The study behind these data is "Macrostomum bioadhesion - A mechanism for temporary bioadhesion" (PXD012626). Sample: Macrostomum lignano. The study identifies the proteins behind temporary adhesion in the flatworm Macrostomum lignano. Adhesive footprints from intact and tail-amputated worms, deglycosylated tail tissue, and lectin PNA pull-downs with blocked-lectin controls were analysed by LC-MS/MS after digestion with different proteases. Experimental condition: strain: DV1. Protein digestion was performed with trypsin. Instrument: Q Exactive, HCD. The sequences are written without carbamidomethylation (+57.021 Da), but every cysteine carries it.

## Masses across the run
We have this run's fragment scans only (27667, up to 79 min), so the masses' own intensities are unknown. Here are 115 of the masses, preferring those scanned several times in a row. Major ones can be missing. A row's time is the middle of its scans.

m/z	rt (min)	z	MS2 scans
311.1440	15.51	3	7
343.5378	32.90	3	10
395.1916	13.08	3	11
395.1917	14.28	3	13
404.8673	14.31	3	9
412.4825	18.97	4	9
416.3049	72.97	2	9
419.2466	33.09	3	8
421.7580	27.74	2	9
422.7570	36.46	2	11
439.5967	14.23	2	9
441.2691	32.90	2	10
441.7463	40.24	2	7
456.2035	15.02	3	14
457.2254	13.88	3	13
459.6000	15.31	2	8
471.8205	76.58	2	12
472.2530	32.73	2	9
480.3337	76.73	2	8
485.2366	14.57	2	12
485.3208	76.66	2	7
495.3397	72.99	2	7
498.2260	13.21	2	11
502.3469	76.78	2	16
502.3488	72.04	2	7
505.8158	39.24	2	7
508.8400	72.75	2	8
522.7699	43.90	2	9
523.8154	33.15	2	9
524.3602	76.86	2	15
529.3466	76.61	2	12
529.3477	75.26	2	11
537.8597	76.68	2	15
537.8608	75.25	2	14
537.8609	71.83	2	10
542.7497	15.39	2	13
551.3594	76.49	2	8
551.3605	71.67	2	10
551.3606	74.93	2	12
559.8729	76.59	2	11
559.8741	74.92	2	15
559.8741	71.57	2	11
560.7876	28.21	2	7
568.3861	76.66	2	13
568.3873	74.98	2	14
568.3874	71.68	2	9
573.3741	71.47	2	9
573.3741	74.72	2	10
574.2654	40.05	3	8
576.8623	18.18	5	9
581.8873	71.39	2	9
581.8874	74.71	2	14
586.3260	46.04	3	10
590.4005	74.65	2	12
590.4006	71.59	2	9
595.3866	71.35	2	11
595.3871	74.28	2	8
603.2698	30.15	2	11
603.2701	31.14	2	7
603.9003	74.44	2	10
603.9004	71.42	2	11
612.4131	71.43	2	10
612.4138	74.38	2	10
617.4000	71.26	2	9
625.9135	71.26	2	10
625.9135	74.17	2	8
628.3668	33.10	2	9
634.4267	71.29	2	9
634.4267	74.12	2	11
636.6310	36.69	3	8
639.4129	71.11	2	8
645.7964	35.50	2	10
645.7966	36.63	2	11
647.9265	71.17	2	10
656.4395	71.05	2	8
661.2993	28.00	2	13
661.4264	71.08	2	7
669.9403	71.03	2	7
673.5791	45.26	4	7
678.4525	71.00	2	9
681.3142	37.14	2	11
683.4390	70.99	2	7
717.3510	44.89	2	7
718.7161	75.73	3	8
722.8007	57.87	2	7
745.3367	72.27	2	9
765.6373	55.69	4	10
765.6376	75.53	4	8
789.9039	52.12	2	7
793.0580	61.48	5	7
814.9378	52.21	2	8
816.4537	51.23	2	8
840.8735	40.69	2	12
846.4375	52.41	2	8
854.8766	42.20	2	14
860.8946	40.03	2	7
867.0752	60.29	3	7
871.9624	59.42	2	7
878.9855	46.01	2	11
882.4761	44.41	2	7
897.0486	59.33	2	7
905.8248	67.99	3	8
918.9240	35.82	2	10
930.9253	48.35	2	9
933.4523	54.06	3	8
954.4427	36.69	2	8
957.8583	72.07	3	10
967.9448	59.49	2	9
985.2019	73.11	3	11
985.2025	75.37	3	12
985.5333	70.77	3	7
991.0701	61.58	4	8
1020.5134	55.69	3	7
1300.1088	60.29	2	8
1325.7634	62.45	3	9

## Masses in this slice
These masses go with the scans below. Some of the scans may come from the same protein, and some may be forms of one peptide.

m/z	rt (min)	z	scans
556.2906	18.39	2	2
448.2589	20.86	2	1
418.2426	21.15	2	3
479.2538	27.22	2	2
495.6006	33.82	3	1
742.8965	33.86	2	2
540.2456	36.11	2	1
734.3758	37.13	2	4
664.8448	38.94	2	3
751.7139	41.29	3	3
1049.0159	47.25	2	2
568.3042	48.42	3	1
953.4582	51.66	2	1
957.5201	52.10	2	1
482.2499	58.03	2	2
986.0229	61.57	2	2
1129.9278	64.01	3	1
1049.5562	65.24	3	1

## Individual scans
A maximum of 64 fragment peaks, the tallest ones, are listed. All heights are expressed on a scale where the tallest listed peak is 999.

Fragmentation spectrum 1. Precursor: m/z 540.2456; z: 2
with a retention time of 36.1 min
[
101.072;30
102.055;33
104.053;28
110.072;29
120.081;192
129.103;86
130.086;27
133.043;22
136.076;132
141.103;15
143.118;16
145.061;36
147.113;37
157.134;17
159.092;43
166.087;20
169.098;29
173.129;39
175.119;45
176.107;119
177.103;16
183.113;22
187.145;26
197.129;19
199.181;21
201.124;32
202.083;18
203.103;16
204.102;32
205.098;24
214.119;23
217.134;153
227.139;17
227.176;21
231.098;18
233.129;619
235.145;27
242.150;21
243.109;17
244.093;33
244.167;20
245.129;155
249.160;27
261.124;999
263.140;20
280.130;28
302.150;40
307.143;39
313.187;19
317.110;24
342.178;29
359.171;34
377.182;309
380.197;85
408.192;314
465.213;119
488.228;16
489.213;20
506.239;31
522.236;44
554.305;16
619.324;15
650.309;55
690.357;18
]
Possible peptides: unknown

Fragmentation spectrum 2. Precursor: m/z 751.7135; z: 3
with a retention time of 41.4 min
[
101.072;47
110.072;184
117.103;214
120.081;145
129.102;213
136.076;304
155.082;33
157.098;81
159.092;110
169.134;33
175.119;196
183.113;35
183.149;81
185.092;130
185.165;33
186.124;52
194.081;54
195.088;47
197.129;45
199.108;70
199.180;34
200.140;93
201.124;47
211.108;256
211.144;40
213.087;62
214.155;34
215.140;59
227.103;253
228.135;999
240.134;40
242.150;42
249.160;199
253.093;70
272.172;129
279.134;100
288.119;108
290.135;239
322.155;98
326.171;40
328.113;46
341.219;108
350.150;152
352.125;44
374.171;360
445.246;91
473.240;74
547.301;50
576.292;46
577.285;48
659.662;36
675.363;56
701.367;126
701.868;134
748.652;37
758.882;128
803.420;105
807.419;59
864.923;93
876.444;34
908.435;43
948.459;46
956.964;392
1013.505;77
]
Possible peptides:
1. VQLPSPDDIAQERQEMQLR (confidence 90%)
Source protein: Thymosin beta (BOX15_Mlig018236g1, A0A267EH22)
Annotated peaks: 228.14 b(2); 956.96 y(16)²⁺; 211.11 b(2)-NH3; 175.12 y(1); 701.87 y(11)²⁺ 13C; 758.88 y(12)²⁺; 701.37 y(11)²⁺; 341.22 b(3); 864.92 y(14)²⁺; 200.14 a(2); 1013.51 y(17)²⁺; 547.30 y(4); 101.07 Q immonium; 328.11 int. PDD; 908.44 y(15)²⁺

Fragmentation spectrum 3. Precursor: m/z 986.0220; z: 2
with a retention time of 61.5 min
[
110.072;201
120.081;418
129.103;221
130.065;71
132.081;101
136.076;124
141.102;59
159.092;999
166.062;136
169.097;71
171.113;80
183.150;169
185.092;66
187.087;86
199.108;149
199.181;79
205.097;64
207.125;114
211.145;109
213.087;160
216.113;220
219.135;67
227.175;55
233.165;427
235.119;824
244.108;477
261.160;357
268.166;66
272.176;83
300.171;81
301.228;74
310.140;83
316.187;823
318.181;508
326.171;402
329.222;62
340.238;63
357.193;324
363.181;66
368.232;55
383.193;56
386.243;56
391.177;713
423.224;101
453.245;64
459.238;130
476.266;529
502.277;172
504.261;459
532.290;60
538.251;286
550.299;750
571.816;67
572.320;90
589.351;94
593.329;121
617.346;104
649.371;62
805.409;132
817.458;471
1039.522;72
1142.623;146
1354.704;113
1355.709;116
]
Possible peptides: no peptide assigned

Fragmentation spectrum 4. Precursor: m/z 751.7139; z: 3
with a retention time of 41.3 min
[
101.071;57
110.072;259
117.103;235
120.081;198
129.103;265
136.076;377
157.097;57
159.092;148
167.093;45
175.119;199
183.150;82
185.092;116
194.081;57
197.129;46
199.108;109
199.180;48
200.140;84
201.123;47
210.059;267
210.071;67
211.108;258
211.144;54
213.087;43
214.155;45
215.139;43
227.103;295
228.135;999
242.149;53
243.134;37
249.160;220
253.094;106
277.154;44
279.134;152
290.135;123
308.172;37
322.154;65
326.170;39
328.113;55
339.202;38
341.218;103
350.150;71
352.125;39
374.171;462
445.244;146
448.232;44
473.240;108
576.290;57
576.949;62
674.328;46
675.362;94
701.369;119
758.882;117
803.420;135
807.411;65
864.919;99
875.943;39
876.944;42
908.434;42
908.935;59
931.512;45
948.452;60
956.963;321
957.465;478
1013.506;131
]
Same precursor as scan 2 and at about the same time. Shared peaks include scan 2's b(3), y(1), y(11)²⁺, y(12)²⁺, y(14)²⁺, y(15)²⁺, y(16)²⁺ and y(17)²⁺.
Possible peptides:
1. VQLPSPDDIAQERQEMQLR (confidence 90%)
Source protein: Thymosin beta (BOX15_Mlig018236g1, A0A267EH22)
Annotated peaks: 228.14 b(2); 957.47 y(16)²⁺ 13C; 956.96 y(16)²⁺; 211.11 b(2)-NH3; 175.12 y(1); 1013.51 y(17)²⁺; 701.37 y(11)²⁺; 758.88 y(12)²⁺; 341.22 b(3); 864.92 y(14)²⁺; 200.14 a(2); 908.94 y(15)²⁺ 13C; 101.07 Q immonium; 328.11 int. PDD; 908.43 y(15)²⁺; 339.20 int. QLP

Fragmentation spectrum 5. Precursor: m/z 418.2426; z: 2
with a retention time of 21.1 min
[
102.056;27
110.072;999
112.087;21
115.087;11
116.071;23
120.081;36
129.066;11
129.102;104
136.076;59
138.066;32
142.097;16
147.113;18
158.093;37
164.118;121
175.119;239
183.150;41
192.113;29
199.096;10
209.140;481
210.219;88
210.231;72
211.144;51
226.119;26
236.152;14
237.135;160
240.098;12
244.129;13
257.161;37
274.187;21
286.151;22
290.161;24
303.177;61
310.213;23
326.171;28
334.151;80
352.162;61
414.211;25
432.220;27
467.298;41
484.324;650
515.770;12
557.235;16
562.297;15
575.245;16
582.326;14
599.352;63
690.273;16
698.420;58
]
Possible peptides:
1. HVDPLVR (confidence 98%)
Source protein: Thymosin beta (BOX15_Mlig018236g1, A0A267EH22)
Annotated peaks: 110.07 H immonium; 484.32 y(4); 209.14 a(2); 175.12 y(1); 237.14 b(2); 334.15 b(3)-H2O; 599.35 y(5); 352.16 b(3); 698.42 y(6); 211.14 int. PL; 183.15 int. PL-CO; 467.30 y(4)-NH3; 158.09 y(1)-NH3; 257.16 y(2)-NH3; 326.17 int. DPL; 310.21 int. PLV; 112.09 R-NH3 immonium; 274.19 y(2); 562.30 b(5); 582.33 y(5)-NH3

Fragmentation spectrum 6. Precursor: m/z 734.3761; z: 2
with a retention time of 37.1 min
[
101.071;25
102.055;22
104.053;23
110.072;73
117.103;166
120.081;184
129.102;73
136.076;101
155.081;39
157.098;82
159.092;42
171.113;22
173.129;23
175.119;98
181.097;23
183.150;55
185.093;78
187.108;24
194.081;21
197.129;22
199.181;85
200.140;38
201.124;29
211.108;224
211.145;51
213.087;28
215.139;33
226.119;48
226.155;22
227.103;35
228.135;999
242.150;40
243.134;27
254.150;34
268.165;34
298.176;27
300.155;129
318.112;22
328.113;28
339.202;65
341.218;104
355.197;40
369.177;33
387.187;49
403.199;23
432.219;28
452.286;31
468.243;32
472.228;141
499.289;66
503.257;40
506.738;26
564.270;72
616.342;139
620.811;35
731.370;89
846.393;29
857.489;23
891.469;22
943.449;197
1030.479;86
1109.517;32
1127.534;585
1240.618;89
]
Against scan 2, the neutral mass is about 785.38 Da lighter. The peaks in common include that scan's b(2), b(3) and y(1). Moved by the same mass, divided by the ion's charge: that scan's y(14)²⁺ to 472.23 (y(8)²⁺ here), y(16)²⁺ to 564.27 (y(10)²⁺ here), y(17)²⁺ to 620.81 (y(11)²⁺ here).
Possible peptides:
1. VQLPSPDDIAQER (confidence 99%)
Source protein: Thymosin beta (BOX15_Mlig018236g1, A0A267EH22)
Annotated peaks: 228.14 b(2); 1127.53 y(10); 211.11 b(2)-NH3; 943.45 y(8); 472.23 y(8)²⁺; 616.34 y(5); 300.16 int. DIA; 341.22 b(3); 175.12 y(1); 731.37 y(6); 1240.62 y(11); 1030.48 y(9); 157.10 int. PS-CO; 185.09 int. PS; 564.27 y(10)²⁺; 339.20 int. QLP; 183.15 int. LP-CO; 211.15 int. LP; 242.15 int. QL; 503.26 y(4); 200.14 a(2); 620.81 y(11)²⁺; 1109.52 y(10)-H2O; 846.39 y(7); 432.22 y(3); 213.09 int. PD; 328.11 int. PDD; 298.18 int. LPS; 506.74 y(9)-H2O²⁺; 101.07 Q immonium; 102.06 E immonium

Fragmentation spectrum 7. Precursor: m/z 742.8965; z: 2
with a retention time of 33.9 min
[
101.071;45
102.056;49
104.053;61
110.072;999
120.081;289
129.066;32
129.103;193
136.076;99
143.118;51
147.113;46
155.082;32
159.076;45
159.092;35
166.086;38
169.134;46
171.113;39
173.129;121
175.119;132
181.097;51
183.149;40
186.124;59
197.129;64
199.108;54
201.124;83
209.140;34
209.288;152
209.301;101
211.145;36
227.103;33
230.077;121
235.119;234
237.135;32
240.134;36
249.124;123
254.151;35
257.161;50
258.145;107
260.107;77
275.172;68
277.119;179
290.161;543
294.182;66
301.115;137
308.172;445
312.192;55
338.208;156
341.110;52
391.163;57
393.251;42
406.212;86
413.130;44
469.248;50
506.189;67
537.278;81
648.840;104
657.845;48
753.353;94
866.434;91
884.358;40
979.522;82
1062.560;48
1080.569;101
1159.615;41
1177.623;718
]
Possible peptides:
1. GIHPTIISESFQR (confidence 99%)
Source protein: T-complex protein 1 subunit delta (A0A1I8G011)
Annotated peaks: 110.07 H immonium; 1177.62 y(10); 290.16 b(3)-H2O; 308.17 b(3); 120.08 F immonium; 235.12 int. HP; 175.12 y(1); 173.13 int. IS-CO; 648.84 y(11)-H2O²⁺; 1080.57 y(9); 753.35 y(6); 866.43 y(7); 201.12 int. IS; 979.52 y(8); 537.28 y(4); 294.18 int. PTI-H2O; 312.19 int. PTI; 199.11 int. PT; 143.12 a(2); 181.10 int. PT-H2O; 102.06 E immonium; 1062.56 y(9)-H2O; 657.85 y(11)²⁺; 101.07 Q immonium; 1159.62 y(10)-H2O; 171.11 b(2)

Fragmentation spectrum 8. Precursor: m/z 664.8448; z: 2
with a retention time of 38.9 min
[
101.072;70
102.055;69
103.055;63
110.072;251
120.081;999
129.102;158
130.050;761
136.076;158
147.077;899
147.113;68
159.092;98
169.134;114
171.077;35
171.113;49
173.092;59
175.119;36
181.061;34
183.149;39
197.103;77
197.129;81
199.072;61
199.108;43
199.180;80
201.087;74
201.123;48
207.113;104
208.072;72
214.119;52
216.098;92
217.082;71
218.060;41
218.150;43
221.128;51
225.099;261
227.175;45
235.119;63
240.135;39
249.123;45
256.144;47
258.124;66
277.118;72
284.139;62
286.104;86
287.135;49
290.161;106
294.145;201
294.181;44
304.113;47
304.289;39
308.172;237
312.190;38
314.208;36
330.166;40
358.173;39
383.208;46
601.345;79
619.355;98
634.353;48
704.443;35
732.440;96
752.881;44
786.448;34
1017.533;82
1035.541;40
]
Possible peptides:
1. GIHPTIISESFQ (confidence 99%)
Source protein: T-complex protein 1 subunit delta (A0A1I8G011)
Annotated peaks: 120.08 F immonium; 147.08 y(1); 130.05 y(1)-NH3; 110.07 H immonium; 308.17 b(3); 294.15 y(2); 290.16 b(3)-H2O; 619.36 b(6); 732.44 b(7); 286.10 int. SES-H2O; 1017.53 b(10)-H2O; 199.18 int. II-CO; 601.35 b(6)-H2O; 277.12 y(2)-NH3; 217.08 int. SE; 101.07 Q immonium; 102.06 E immonium; 235.12 int. HP; 199.07 int. SE-H2O; 171.11 b(2); 201.12 int. IS; 304.11 int. SES; 227.18 int. II; 294.18 int. PTI-H2O; 199.11 int. PT; 1035.54 b(10); 330.17 int. ISE; 312.19 int. PTI; 314.21 int. IIS; 704.44 a(7)

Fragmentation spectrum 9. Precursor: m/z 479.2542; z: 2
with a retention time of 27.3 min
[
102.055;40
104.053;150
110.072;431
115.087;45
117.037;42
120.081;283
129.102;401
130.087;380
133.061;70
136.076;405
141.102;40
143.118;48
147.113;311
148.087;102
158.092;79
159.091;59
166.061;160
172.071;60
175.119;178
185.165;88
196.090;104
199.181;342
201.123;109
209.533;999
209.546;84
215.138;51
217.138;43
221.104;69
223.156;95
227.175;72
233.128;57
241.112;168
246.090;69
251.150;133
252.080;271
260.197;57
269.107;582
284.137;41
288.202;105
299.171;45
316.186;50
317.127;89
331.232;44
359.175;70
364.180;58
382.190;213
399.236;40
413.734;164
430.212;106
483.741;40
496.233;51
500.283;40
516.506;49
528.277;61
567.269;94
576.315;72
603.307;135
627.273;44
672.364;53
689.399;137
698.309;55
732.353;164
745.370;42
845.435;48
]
Possible peptides:
1. MHLMNAIK (confidence 99%)
Source protein: Uncharacterized protein (BOX15_Mlig020109g1, A0A267F8R1)
Annotated peaks: 269.11 b(2); 110.07 H immonium; 129.10 y(1)-H2O; 130.09 y(1)-NH3; 147.11 y(1); 382.19 b(3); 241.11 a(2); 413.73 y(7)²⁺; 104.05 M immonium; 689.40 y(6); 430.21 int. LMNA; 317.13 int. MNA; 576.32 y(5); 359.18 int. LMN; 364.18 b(3)-H2O; 260.20 y(2); 698.31 b(6); 496.23 int. HLMN; 299.17 int. NAI; 331.23 y(3); 627.27 b(5)

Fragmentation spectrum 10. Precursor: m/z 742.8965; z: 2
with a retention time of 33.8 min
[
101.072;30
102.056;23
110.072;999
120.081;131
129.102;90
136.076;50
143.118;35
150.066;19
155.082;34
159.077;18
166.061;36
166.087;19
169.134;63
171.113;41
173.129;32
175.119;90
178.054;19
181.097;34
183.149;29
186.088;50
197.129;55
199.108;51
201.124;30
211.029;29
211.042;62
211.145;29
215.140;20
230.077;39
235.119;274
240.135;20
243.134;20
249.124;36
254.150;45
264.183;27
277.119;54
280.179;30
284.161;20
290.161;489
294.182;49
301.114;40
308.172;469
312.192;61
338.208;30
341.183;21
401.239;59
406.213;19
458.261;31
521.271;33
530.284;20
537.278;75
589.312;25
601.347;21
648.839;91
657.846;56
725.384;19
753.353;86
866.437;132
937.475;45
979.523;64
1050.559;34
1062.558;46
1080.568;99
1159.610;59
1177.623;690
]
Same precursor as scan 7 and at about the same time. Shared peaks include that scan's y(1), y(4), y(6), y(7), y(8), y(9), y(10) and y(11)²⁺.
Possible peptides:
1. GIHPTIISESFQR (confidence 99%)
Source protein: T-complex protein 1 subunit delta (A0A1I8G011)
Annotated peaks: 110.07 H immonium; 1177.62 y(10); 290.16 b(3)-H2O; 308.17 b(3); 235.12 int. HP; 866.44 y(7); 120.08 F immonium; 1080.57 y(9); 648.84 y(11)-H2O²⁺; 175.12 y(1); 753.35 y(6); 537.28 y(4); 979.52 y(8); 312.19 int. PTI; 401.24 b(8)-H2O²⁺; 1159.61 y(10)-H2O; 657.85 y(11)²⁺; 197.13 int. TI-H2O; 199.11 int. PT; 294.18 int. PTI-H2O; 1062.56 y(9)-H2O; 171.11 b(2); 143.12 a(2); 181.10 int. PT-H2O; 173.13 int. IS-CO; 101.07 Q immonium; 280.18 a(3); 201.12 int. IS; 589.31 y(10)²⁺; 102.06 E immonium; 601.35 b(6)-H2O; 215.14 int. TI

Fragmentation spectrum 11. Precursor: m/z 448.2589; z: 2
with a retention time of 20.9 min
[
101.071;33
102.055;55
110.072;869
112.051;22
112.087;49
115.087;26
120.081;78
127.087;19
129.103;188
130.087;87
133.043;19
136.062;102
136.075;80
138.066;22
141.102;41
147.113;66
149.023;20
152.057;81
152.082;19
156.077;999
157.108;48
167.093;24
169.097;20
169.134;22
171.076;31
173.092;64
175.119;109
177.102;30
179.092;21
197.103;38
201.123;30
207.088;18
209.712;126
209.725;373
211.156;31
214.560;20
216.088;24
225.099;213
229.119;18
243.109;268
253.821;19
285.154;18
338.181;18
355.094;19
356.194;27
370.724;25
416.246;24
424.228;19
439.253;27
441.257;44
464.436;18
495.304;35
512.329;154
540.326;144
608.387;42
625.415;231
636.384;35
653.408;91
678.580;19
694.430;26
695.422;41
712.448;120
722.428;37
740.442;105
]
Possible peptides:
1. RVGAGVLSH (confidence 95%)
Source protein: Pacifastin domain-containing protein (BOX15_Mlig003398g1, A0A267F8N7)
Annotated peaks: 156.08 y(1); 110.07 H immonium; 243.11 y(2); 625.42 a(7); 225.10 y(2)-H2O; 512.33 a(6); 540.33 b(6); 712.45 a(8); 740.44 b(8); 653.41 b(7); 112.09 R-NH3 immonium; 441.26 b(5); 722.43 b(8)-H2O; 636.38 b(7)-NH3; 201.12 int. LS; 356.19 y(3); 439.25 precursor-H2O²⁺; 370.72 b(8)²⁺; 138.07 y(1)-H2O; 424.23 b(5)-NH3; 285.15 int. VGAG; 338.18 y(3)-H2O

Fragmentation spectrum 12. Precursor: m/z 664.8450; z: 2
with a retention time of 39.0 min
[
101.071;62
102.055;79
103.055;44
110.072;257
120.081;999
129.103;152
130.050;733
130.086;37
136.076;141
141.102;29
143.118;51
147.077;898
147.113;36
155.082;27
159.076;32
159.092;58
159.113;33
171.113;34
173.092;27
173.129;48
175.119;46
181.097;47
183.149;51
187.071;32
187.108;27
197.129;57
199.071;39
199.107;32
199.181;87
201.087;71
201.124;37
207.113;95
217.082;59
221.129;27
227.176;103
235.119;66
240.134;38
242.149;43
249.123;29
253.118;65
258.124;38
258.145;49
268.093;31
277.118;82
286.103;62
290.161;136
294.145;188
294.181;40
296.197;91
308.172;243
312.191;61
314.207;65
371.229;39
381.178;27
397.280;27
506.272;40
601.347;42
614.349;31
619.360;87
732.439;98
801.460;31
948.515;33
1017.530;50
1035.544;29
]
Same precursor as scan 8 and at about the same time. Recurring here: that scan's b(2), b(3), b(6), b(7), b(10), y(1) and y(2).
Possible peptides:
1. GIHPTIISESFQ (confidence 99%)
Source protein: T-complex protein 1 subunit delta (A0A1I8G011)
Annotated peaks: 120.08 F immonium; 147.08 y(1); 130.05 y(1)-NH3; 110.07 H immonium; 308.17 b(3); 294.15 y(2); 290.16 b(3)-H2O; 227.18 int. II; 732.44 b(7); 296.20 int. IIS-H2O; 199.18 int. II-CO; 619.36 b(6); 277.12 y(2)-NH3; 102.06 E immonium; 235.12 int. HP; 314.21 int. IIS; 101.07 Q immonium; 312.19 int. PTI; 217.08 int. SE; 143.12 a(2); 1017.53 b(10)-H2O; 173.13 int. IS-CO; 181.10 int. PT-H2O; 601.35 b(6)-H2O; 506.27 b(5); 294.18 int. PTI-H2O; 199.07 int. SE-H2O; 201.12 int. IS; 171.11 b(2); 948.52 b(9); 199.11 int. PT; 801.46 b(8)-H2O; 1035.54 b(10); 381.18 y(3)

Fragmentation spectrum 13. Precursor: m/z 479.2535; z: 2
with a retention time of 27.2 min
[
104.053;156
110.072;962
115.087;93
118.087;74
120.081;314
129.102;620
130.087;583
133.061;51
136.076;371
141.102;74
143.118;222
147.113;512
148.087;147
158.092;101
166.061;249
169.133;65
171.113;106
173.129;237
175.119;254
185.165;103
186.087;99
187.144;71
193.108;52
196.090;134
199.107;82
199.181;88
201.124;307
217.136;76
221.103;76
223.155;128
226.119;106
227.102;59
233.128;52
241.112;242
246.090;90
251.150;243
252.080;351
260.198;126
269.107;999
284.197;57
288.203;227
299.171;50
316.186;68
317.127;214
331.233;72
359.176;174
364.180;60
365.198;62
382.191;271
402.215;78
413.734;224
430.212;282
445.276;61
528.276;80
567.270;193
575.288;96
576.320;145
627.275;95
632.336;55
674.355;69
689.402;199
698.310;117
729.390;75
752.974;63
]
The same precursor as scan 9 and at about the same time. Recurring here: scan 9's b(5), b(6), y(1), y(2), y(3), y(5), y(6) and y(7)²⁺.
Possible peptides:
1. MHLMNAIK (confidence 99%)
Source protein: Uncharacterized protein (BOX15_Mlig020109g1, A0A267F8R1)
Annotated peaks: 269.11 b(2); 110.07 H immonium; 129.10 y(1)-H2O; 130.09 y(1)-NH3; 147.11 y(1); 430.21 int. LMNA; 382.19 b(3); 251.15 int. HL; 241.11 a(2); 413.73 y(7)²⁺; 317.13 int. MNA; 689.40 y(6); 359.18 int. LMN; 104.05 M immonium; 576.32 y(5); 223.16 int. HL-CO; 260.20 y(2); 698.31 b(6); 158.09 int. NA-CO; 186.09 int. NA; 627.28 b(5); 246.09 int. MN; 331.23 y(3); 445.28 y(4); 364.18 b(3)-H2O; 299.17 int. NAI

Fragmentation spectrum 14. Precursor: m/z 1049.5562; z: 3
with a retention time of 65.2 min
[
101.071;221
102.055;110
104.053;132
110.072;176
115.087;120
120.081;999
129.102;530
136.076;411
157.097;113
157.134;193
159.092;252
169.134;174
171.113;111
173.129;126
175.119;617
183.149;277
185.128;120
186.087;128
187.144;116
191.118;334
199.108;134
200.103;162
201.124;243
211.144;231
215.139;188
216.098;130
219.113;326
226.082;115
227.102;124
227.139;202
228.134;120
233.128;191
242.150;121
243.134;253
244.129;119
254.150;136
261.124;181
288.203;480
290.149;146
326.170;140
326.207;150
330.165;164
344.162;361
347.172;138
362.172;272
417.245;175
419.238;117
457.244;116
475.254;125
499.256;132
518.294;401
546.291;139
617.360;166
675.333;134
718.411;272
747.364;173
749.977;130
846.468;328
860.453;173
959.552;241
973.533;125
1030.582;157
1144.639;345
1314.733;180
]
Possible peptides:
1. AFAQSLEIIPYTLAENAGLNAIQTVTELR (confidence 90%)
Source protein: T-complex protein 1 subunit delta (A0A1I8G011)
Annotated peaks: 120.08 F immonium; 175.12 y(1); 288.20 y(2); 136.08 Y immonium; 518.29 y(4); 344.16 int. PYT-H2O; 1144.64 y(10); 191.12 a(2); 846.47 y(7); 219.11 b(2); 183.15 int. IP-CO; 718.41 y(6); 362.17 int. PYT; 243.13 int. LE; 201.12 int. SL; 959.55 y(8); 211.14 int. IP; 101.07 Q immonium; 157.13 int. LA-CO; 233.13 int. PY-CO; 215.14 int. TL; 261.12 int. PY; 1314.73 y(12); 417.25 y(3); 860.45 b(8); 747.36 b(7); 617.36 y(5); 330.17 int. SLE; 200.10 int. AQ; 1030.58 y(9); 290.15 b(3); 546.29 int. PYTLA; 347.17 int. FAQ; 675.33 int. PYTLAE; 216.10 int. QS; 186.09 int. NA; 173.13 int. SL-CO; 475.25 int. IPYT; 973.53 b(9); 242.15 int. IQ; 185.13 int. LA; 228.13 int. LN; 187.14 int. TL-CO; 171.11 int. GL; 102.06 E immonium

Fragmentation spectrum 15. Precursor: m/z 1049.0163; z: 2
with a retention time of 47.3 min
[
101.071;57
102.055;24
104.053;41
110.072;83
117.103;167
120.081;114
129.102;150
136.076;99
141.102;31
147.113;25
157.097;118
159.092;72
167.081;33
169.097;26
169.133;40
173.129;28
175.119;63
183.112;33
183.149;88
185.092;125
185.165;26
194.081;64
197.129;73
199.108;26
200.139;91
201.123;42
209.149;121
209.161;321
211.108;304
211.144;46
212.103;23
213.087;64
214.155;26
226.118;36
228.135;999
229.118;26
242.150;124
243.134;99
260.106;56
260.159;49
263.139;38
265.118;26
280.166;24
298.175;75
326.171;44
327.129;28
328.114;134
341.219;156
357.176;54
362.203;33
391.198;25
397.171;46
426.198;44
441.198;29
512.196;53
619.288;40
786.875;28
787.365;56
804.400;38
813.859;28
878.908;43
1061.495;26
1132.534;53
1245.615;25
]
Against scan 2, the neutral mass is about 156.10 Da lighter. The peaks in common include scan 2's b(2) and b(3). Moved by the same mass, divided by the ion's charge: that scan's y(4) to 391.20 (y(3) here), y(14)²⁺ to 786.88 (y(13)²⁺ here), y(16)²⁺ to 878.91 (y(15)²⁺ here).
Possible peptides:
1. VQLPSPDDIAQERQEMQL (confidence 99%)
Source protein: Thymosin beta (BOX15_Mlig018236g1, A0A267EH22)
Annotated peaks: 228.14 b(2); 211.11 b(2)-NH3; 341.22 b(3); 328.11 int. PDD; 242.15 y(2)-H2O; 243.13 y(2)-NH3; 200.14 a(2); 298.18 int. LPS; 101.07 Q immonium; 787.37 y(6)-NH3; 512.20 int. PSPDD; 1132.53 y(9); 260.16 y(2); 397.17 int. PSPD; 878.91 y(15)²⁺; 104.05 M immonium; 804.40 y(6); 441.20 int. PDDI; 786.88 y(13)²⁺; 1061.50 y(8); 391.20 y(3); 1245.62 y(10); 280.17 int. LPS-H2O; 102.06 E immonium

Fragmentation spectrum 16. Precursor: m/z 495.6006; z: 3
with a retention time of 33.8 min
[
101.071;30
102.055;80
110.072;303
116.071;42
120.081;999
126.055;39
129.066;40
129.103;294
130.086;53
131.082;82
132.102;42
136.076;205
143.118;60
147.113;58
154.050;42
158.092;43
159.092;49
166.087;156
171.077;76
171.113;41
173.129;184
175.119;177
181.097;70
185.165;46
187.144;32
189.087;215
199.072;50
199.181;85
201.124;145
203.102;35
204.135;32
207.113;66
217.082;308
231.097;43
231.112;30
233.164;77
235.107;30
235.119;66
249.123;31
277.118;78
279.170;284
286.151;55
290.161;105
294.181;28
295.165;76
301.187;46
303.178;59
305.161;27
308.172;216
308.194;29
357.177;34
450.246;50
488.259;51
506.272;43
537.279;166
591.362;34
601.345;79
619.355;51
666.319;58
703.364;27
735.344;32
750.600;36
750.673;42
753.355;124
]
The same neutral mass as scan 7, in a different charge state and at about the same time. The peaks in common include scan 7's b(2), b(3), y(1), y(4) and y(6).
Possible peptides:
1. GIHPTIISESFQR (confidence 99%)
Source protein: T-complex protein 1 subunit delta (A0A1I8G011)
Annotated peaks: 120.08 F immonium; 217.08 int. SE; 110.07 H immonium; 308.17 b(3); 189.09 int. SE-CO; 173.13 int. IS-CO; 175.12 y(1); 537.28 y(4); 201.12 int. IS; 753.36 y(6); 290.16 b(3)-H2O; 102.06 E immonium; 601.35 b(6)-H2O; 235.12 int. HP; 207.11 int. SF-CO; 143.12 a(2); 303.18 y(2); 666.32 y(5); 286.15 y(2)-NH3; 488.26 b(5)-H2O; 619.36 b(6); 450.25 y(3); 199.07 int. SE-H2O; 506.27 b(5); 158.09 y(1)-NH3; 171.11 b(2); 591.36 a(6); 735.34 y(6)-H2O; 235.11 int. SF; 101.07 Q immonium

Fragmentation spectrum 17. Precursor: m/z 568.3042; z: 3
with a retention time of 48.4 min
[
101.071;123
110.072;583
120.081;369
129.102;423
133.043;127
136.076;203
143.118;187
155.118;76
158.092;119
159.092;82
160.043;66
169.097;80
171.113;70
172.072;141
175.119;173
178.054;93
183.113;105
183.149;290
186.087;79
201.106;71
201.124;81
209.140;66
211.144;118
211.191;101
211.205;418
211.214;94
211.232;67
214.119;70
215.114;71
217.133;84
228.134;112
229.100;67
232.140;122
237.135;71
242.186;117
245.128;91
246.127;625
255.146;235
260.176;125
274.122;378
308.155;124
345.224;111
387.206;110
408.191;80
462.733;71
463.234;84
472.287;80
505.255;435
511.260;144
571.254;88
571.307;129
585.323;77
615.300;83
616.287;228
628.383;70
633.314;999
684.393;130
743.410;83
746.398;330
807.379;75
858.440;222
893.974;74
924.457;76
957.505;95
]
Possible peptides:
1. CILKIDDVIQCIRG (confidence 99%)
Source protein: T-complex protein 1 subunit delta (A0A1I8G011)
Annotated peaks: 633.31 y(5); 246.13 a(2); 505.26 y(4); 274.12 b(2); 746.40 y(6); 616.29 y(5)-NH3; 858.44 b(7); 133.04 a(1); 101.07 Q immonium; 232.14 y(2); 345.22 y(3); 387.21 b(3); 957.51 b(8); 743.41 b(6); 215.11 y(2)-NH3; 628.38 b(5)

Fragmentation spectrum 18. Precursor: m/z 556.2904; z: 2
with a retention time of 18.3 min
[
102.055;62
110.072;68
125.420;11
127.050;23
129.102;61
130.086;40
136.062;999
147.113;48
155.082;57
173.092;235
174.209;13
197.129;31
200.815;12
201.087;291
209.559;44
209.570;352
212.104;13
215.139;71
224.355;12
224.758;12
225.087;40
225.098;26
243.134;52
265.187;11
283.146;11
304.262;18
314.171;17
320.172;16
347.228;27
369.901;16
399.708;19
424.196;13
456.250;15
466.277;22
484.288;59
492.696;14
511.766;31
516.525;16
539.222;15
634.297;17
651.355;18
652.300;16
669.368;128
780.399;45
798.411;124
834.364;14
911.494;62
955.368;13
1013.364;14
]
Possible peptides:
1. AEIEGQHSLK (confidence 99%)
Source protein: Thymosin beta (BOX15_Mlig018236g1, A0A267EH22)
Annotated peaks: 201.09 b(2); 173.09 a(2); 669.37 y(6); 798.41 y(7); 110.07 H immonium; 911.49 y(8); 102.06 E immonium; 129.10 y(1)-H2O; 484.29 y(4); 147.11 y(1); 780.40 y(7)-H2O; 130.09 y(1)-NH3; 511.77 y(9)-H2O²⁺; 347.23 y(3); 466.28 y(4)-H2O; 399.71 y(7)²⁺; 651.36 y(6)-H2O; 314.17 b(3); 456.25 y(8)²⁺

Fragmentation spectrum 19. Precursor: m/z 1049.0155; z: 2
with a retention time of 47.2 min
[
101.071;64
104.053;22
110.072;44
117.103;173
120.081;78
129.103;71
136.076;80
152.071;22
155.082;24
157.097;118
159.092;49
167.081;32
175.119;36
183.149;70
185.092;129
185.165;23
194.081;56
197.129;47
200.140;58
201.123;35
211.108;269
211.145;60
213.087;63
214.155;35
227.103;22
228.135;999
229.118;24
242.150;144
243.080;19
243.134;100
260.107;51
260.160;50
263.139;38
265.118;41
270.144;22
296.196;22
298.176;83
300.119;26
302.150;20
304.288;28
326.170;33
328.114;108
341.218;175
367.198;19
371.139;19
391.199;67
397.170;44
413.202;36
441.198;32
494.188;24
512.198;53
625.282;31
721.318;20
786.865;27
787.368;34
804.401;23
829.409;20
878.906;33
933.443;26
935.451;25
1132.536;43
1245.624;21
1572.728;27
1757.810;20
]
The same precursor as scan 15 and at about the same time. Recurring here: that scan's b(3), y(2), y(3), y(6), y(9), y(10), y(13)²⁺ and y(15)²⁺.
Possible peptides:
1. VQLPSPDDIAQERQEMQL (confidence 99%)
Source protein: Thymosin beta (BOX15_Mlig018236g1, A0A267EH22)
Annotated peaks: 228.14 b(2); 211.11 b(2)-NH3; 341.22 b(3); 242.15 y(2)-H2O; 185.09 int. PS; 157.10 int. PS-CO; 328.11 int. PDD; 243.13 y(2)-NH3; 298.18 int. LPS; 183.15 int. LP-CO; 391.20 y(3); 101.07 Q immonium; 213.09 int. PD; 211.15 int. LP; 200.14 a(2); 512.20 int. PSPDD; 260.11 int. MQ; 260.16 y(2); 397.17 int. PSPD; 1132.54 y(9); 201.12 int. DI-CO; 787.37 y(6)-NH3; 878.91 y(15)²⁺; 441.20 int. PDDI; 167.08 int. PS-H2O; 625.28 int. PSPDDI; 786.87 y(13)²⁺; 1572.73 y(13); 933.44 y(7); 300.12 int. SPD; 935.45 y(16)²⁺; 229.12 int. DI; 804.40 y(6); 104.05 M immonium; 1245.62 y(10)

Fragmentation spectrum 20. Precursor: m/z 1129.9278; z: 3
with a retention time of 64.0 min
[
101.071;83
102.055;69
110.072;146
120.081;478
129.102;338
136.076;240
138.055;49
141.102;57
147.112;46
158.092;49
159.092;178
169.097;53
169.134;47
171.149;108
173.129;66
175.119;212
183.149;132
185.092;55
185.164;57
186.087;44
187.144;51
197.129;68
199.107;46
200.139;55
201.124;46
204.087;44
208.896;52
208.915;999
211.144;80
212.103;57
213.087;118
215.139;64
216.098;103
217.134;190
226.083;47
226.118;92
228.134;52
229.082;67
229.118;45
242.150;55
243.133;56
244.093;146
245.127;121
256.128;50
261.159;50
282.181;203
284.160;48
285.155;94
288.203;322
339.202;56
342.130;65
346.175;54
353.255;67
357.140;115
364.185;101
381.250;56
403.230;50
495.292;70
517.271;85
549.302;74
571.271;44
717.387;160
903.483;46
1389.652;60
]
Possible peptides:
1. VVSQYSSVLAPIAVNAVLSVCGGPDSVSLNDIR with an M+1 precursor (confidence 60%)
Source protein: T-complex protein 1 subunit delta (A0A1I8G011), if the peptide is right
Annotated peaks: 288.20 y(2); 136.08 Y immonium; 175.12 y(1); 717.39 y(6); 171.15 a(2); 517.27 y(4); 101.07 Q immonium; 1389.65 y(13); 403.23 y(3); 158.09 y(1)-NH3; 903.48 y(8)

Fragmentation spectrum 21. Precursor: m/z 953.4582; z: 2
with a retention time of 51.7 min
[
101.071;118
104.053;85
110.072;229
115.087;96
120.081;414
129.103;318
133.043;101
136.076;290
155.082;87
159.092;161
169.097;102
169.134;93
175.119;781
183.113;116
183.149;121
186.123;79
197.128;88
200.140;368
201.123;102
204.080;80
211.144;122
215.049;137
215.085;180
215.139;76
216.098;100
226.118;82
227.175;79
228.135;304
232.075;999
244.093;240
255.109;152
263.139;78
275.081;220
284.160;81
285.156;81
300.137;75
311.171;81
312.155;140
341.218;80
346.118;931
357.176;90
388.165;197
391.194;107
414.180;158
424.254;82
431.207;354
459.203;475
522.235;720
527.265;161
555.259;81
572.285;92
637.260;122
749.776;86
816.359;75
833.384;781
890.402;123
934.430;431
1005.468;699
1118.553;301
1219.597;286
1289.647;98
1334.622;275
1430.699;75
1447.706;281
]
Possible peptides:
1. ACNILDTLATPVDMTDR (confidence 99%)
Source protein: T-complex protein 1 subunit delta (A0A1I8G011)
Annotated peaks: 232.08 b(2); 346.12 b(3); 833.38 y(7); 175.12 y(1); 522.24 y(4); 1005.47 y(9); 459.20 b(4); 934.43 y(8); 200.14 int. NI-CO; 431.21 a(4); 228.14 int. NI; 1118.55 y(10); 1219.60 y(11); 1447.71 y(13); 1334.62 y(12); 275.08 int. CN; 388.17 int. CNI; 312.16 int. PVD; 637.26 y(5); 391.19 y(3); 133.04 C(cam) immonium; 169.13 int. PV-CO; 572.29 b(5); 197.13 int. PV; 104.05 M immonium; 555.26 b(5)-NH3; 341.22 int. NIL; 204.08 a(2); 227.18 int. IL; 215.14 int. TL; 816.36 y(7)-NH3

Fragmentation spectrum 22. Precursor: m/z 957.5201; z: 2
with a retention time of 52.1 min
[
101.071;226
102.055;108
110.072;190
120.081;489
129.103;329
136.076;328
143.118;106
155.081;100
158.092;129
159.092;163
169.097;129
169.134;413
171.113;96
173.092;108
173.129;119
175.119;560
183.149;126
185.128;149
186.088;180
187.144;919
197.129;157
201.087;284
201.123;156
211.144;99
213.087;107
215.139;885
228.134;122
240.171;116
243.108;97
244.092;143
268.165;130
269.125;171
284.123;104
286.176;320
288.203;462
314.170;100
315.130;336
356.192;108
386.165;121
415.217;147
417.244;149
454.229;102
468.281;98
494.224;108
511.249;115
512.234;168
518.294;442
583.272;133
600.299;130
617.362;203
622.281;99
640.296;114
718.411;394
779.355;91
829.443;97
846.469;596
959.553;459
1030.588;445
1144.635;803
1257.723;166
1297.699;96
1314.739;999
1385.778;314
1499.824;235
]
Relative to scan 14, the neutral mass is about 1232.62 Da lighter. Recurring here: scan 14's y(4), y(5), y(6), y(7), y(8), y(9), y(10) and y(12).
Possible peptides:
1. TLAENAGLNAIQTVTELR (confidence 99%)
Source protein: T-complex protein 1 subunit delta (A0A1I8G011)
Annotated peaks: 1314.74 y(12); 187.14 a(2); 215.14 b(2); 1144.64 y(10); 846.47 y(7); 175.12 y(1); 288.20 y(2); 959.55 y(8); 1030.59 y(9); 518.29 y(4); 718.41 y(6); 315.13 int. AEN; 286.18 b(3); 1385.78 y(13); 201.09 int. AE; 1499.82 y(14); 101.07 Q immonium; 617.36 y(5); 186.09 int. NA; 512.23 b(5)-NH3; 1257.72 y(11); 197.13 b(2)-H2O; 201.12 int. TV; 185.13 int. LA; 417.24 y(3); 415.22 b(4); 244.09 int. EN; 583.27 b(6)-NH3; 600.30 b(6); 268.17 b(3)-H2O; 158.09 y(1)-NH3; 228.13 int. LN; 386.17 int. AENA; 173.13 int. TV-CO; 511.25 b(5)-H2O; 640.30 b(7)-NH3; 173.09 int. AE-CO; 102.06 E immonium; 356.19 int. NAGL; 143.12 int. GL-CO; 314.17 int. LAE; 829.44 y(7)-NH3; 243.11 int. NAG; 171.11 int. GL

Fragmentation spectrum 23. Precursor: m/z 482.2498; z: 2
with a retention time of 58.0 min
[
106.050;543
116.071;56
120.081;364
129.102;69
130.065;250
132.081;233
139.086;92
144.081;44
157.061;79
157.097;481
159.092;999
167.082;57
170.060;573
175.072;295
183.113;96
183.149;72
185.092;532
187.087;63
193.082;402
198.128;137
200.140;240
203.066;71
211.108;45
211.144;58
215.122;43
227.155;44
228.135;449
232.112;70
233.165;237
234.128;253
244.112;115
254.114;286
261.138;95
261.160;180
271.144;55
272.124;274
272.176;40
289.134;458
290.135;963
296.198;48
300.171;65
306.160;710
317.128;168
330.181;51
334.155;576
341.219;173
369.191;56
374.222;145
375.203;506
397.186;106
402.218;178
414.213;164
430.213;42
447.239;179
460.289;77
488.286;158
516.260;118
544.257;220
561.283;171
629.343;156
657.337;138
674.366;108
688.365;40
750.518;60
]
Possible peptides: no confident match

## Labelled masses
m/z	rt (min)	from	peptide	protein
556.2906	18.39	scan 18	AEIEGQHSLK	Thymosin beta (A0A267EH22)
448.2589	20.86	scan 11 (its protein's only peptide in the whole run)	RVGAGVLSH	Pacifastin domain-containing protein (A0A267F8N7) (rests on one peptide)
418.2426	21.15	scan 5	HVDPLVR	Thymosin beta (A0A267EH22)
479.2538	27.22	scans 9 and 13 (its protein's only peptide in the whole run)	MHLMNAIK	Uncharacterized protein (A0A267F8R1) (rests on one peptide)
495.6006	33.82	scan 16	GIHPTIISESFQR	T-complex protein 1 subunit delta (A0A1I8G011)
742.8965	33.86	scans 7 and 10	GIHPTIISESFQR	T-complex protein 1 subunit delta (A0A1I8G011)
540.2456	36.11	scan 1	unlabelled	-
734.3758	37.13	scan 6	VQLPSPDDIAQER	Thymosin beta (A0A267EH22)
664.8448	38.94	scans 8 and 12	GIHPTIISESFQ	T-complex protein 1 subunit delta (A0A1I8G011)
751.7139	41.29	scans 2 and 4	VQLPSPDDIAQERQEMQLR	Thymosin beta (A0A267EH22)
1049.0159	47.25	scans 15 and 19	VQLPSPDDIAQERQEMQL	Thymosin beta (A0A267EH22)
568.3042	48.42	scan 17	CILKIDDVIQCIRG	T-complex protein 1 subunit delta (A0A1I8G011)
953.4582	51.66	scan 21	ACNILDTLATPVDMTDR	T-complex protein 1 subunit delta (A0A1I8G011)
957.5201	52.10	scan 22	TLAENAGLNAIQTVTELR	T-complex protein 1 subunit delta (A0A1I8G011)
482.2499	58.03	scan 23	unlabelled	-
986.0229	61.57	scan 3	unlabelled	-
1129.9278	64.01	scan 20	VVSQYSSVLAPIAVNAVLSVCGGPDSVSLNDIR with an M+1 precursor (uncertain)	T-complex protein 1 subunit delta (A0A1I8G011), if the peptide is right
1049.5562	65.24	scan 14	AFAQSLEIIPYTLAENAGLNAIQTVTELR	T-complex protein 1 subunit delta (A0A1I8G011)

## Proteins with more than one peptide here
- Scans 2, 4, 5, 6, 15, 18 and 19: 5 peptides of Thymosin beta (BOX15_Mlig018236g1, A0A267EH22). These scans cover residues 64-99 of its 118 residues.
- Scans 7, 8, 10, 12, 14, 16, 17, 21 and 22: 6 peptides of T-complex protein 1 subunit delta (A0A1I8G011). These scans cover residues 122-134, 139-155, 447-475 and 522-535 of its 535 residues. Scan 20 may belong here too.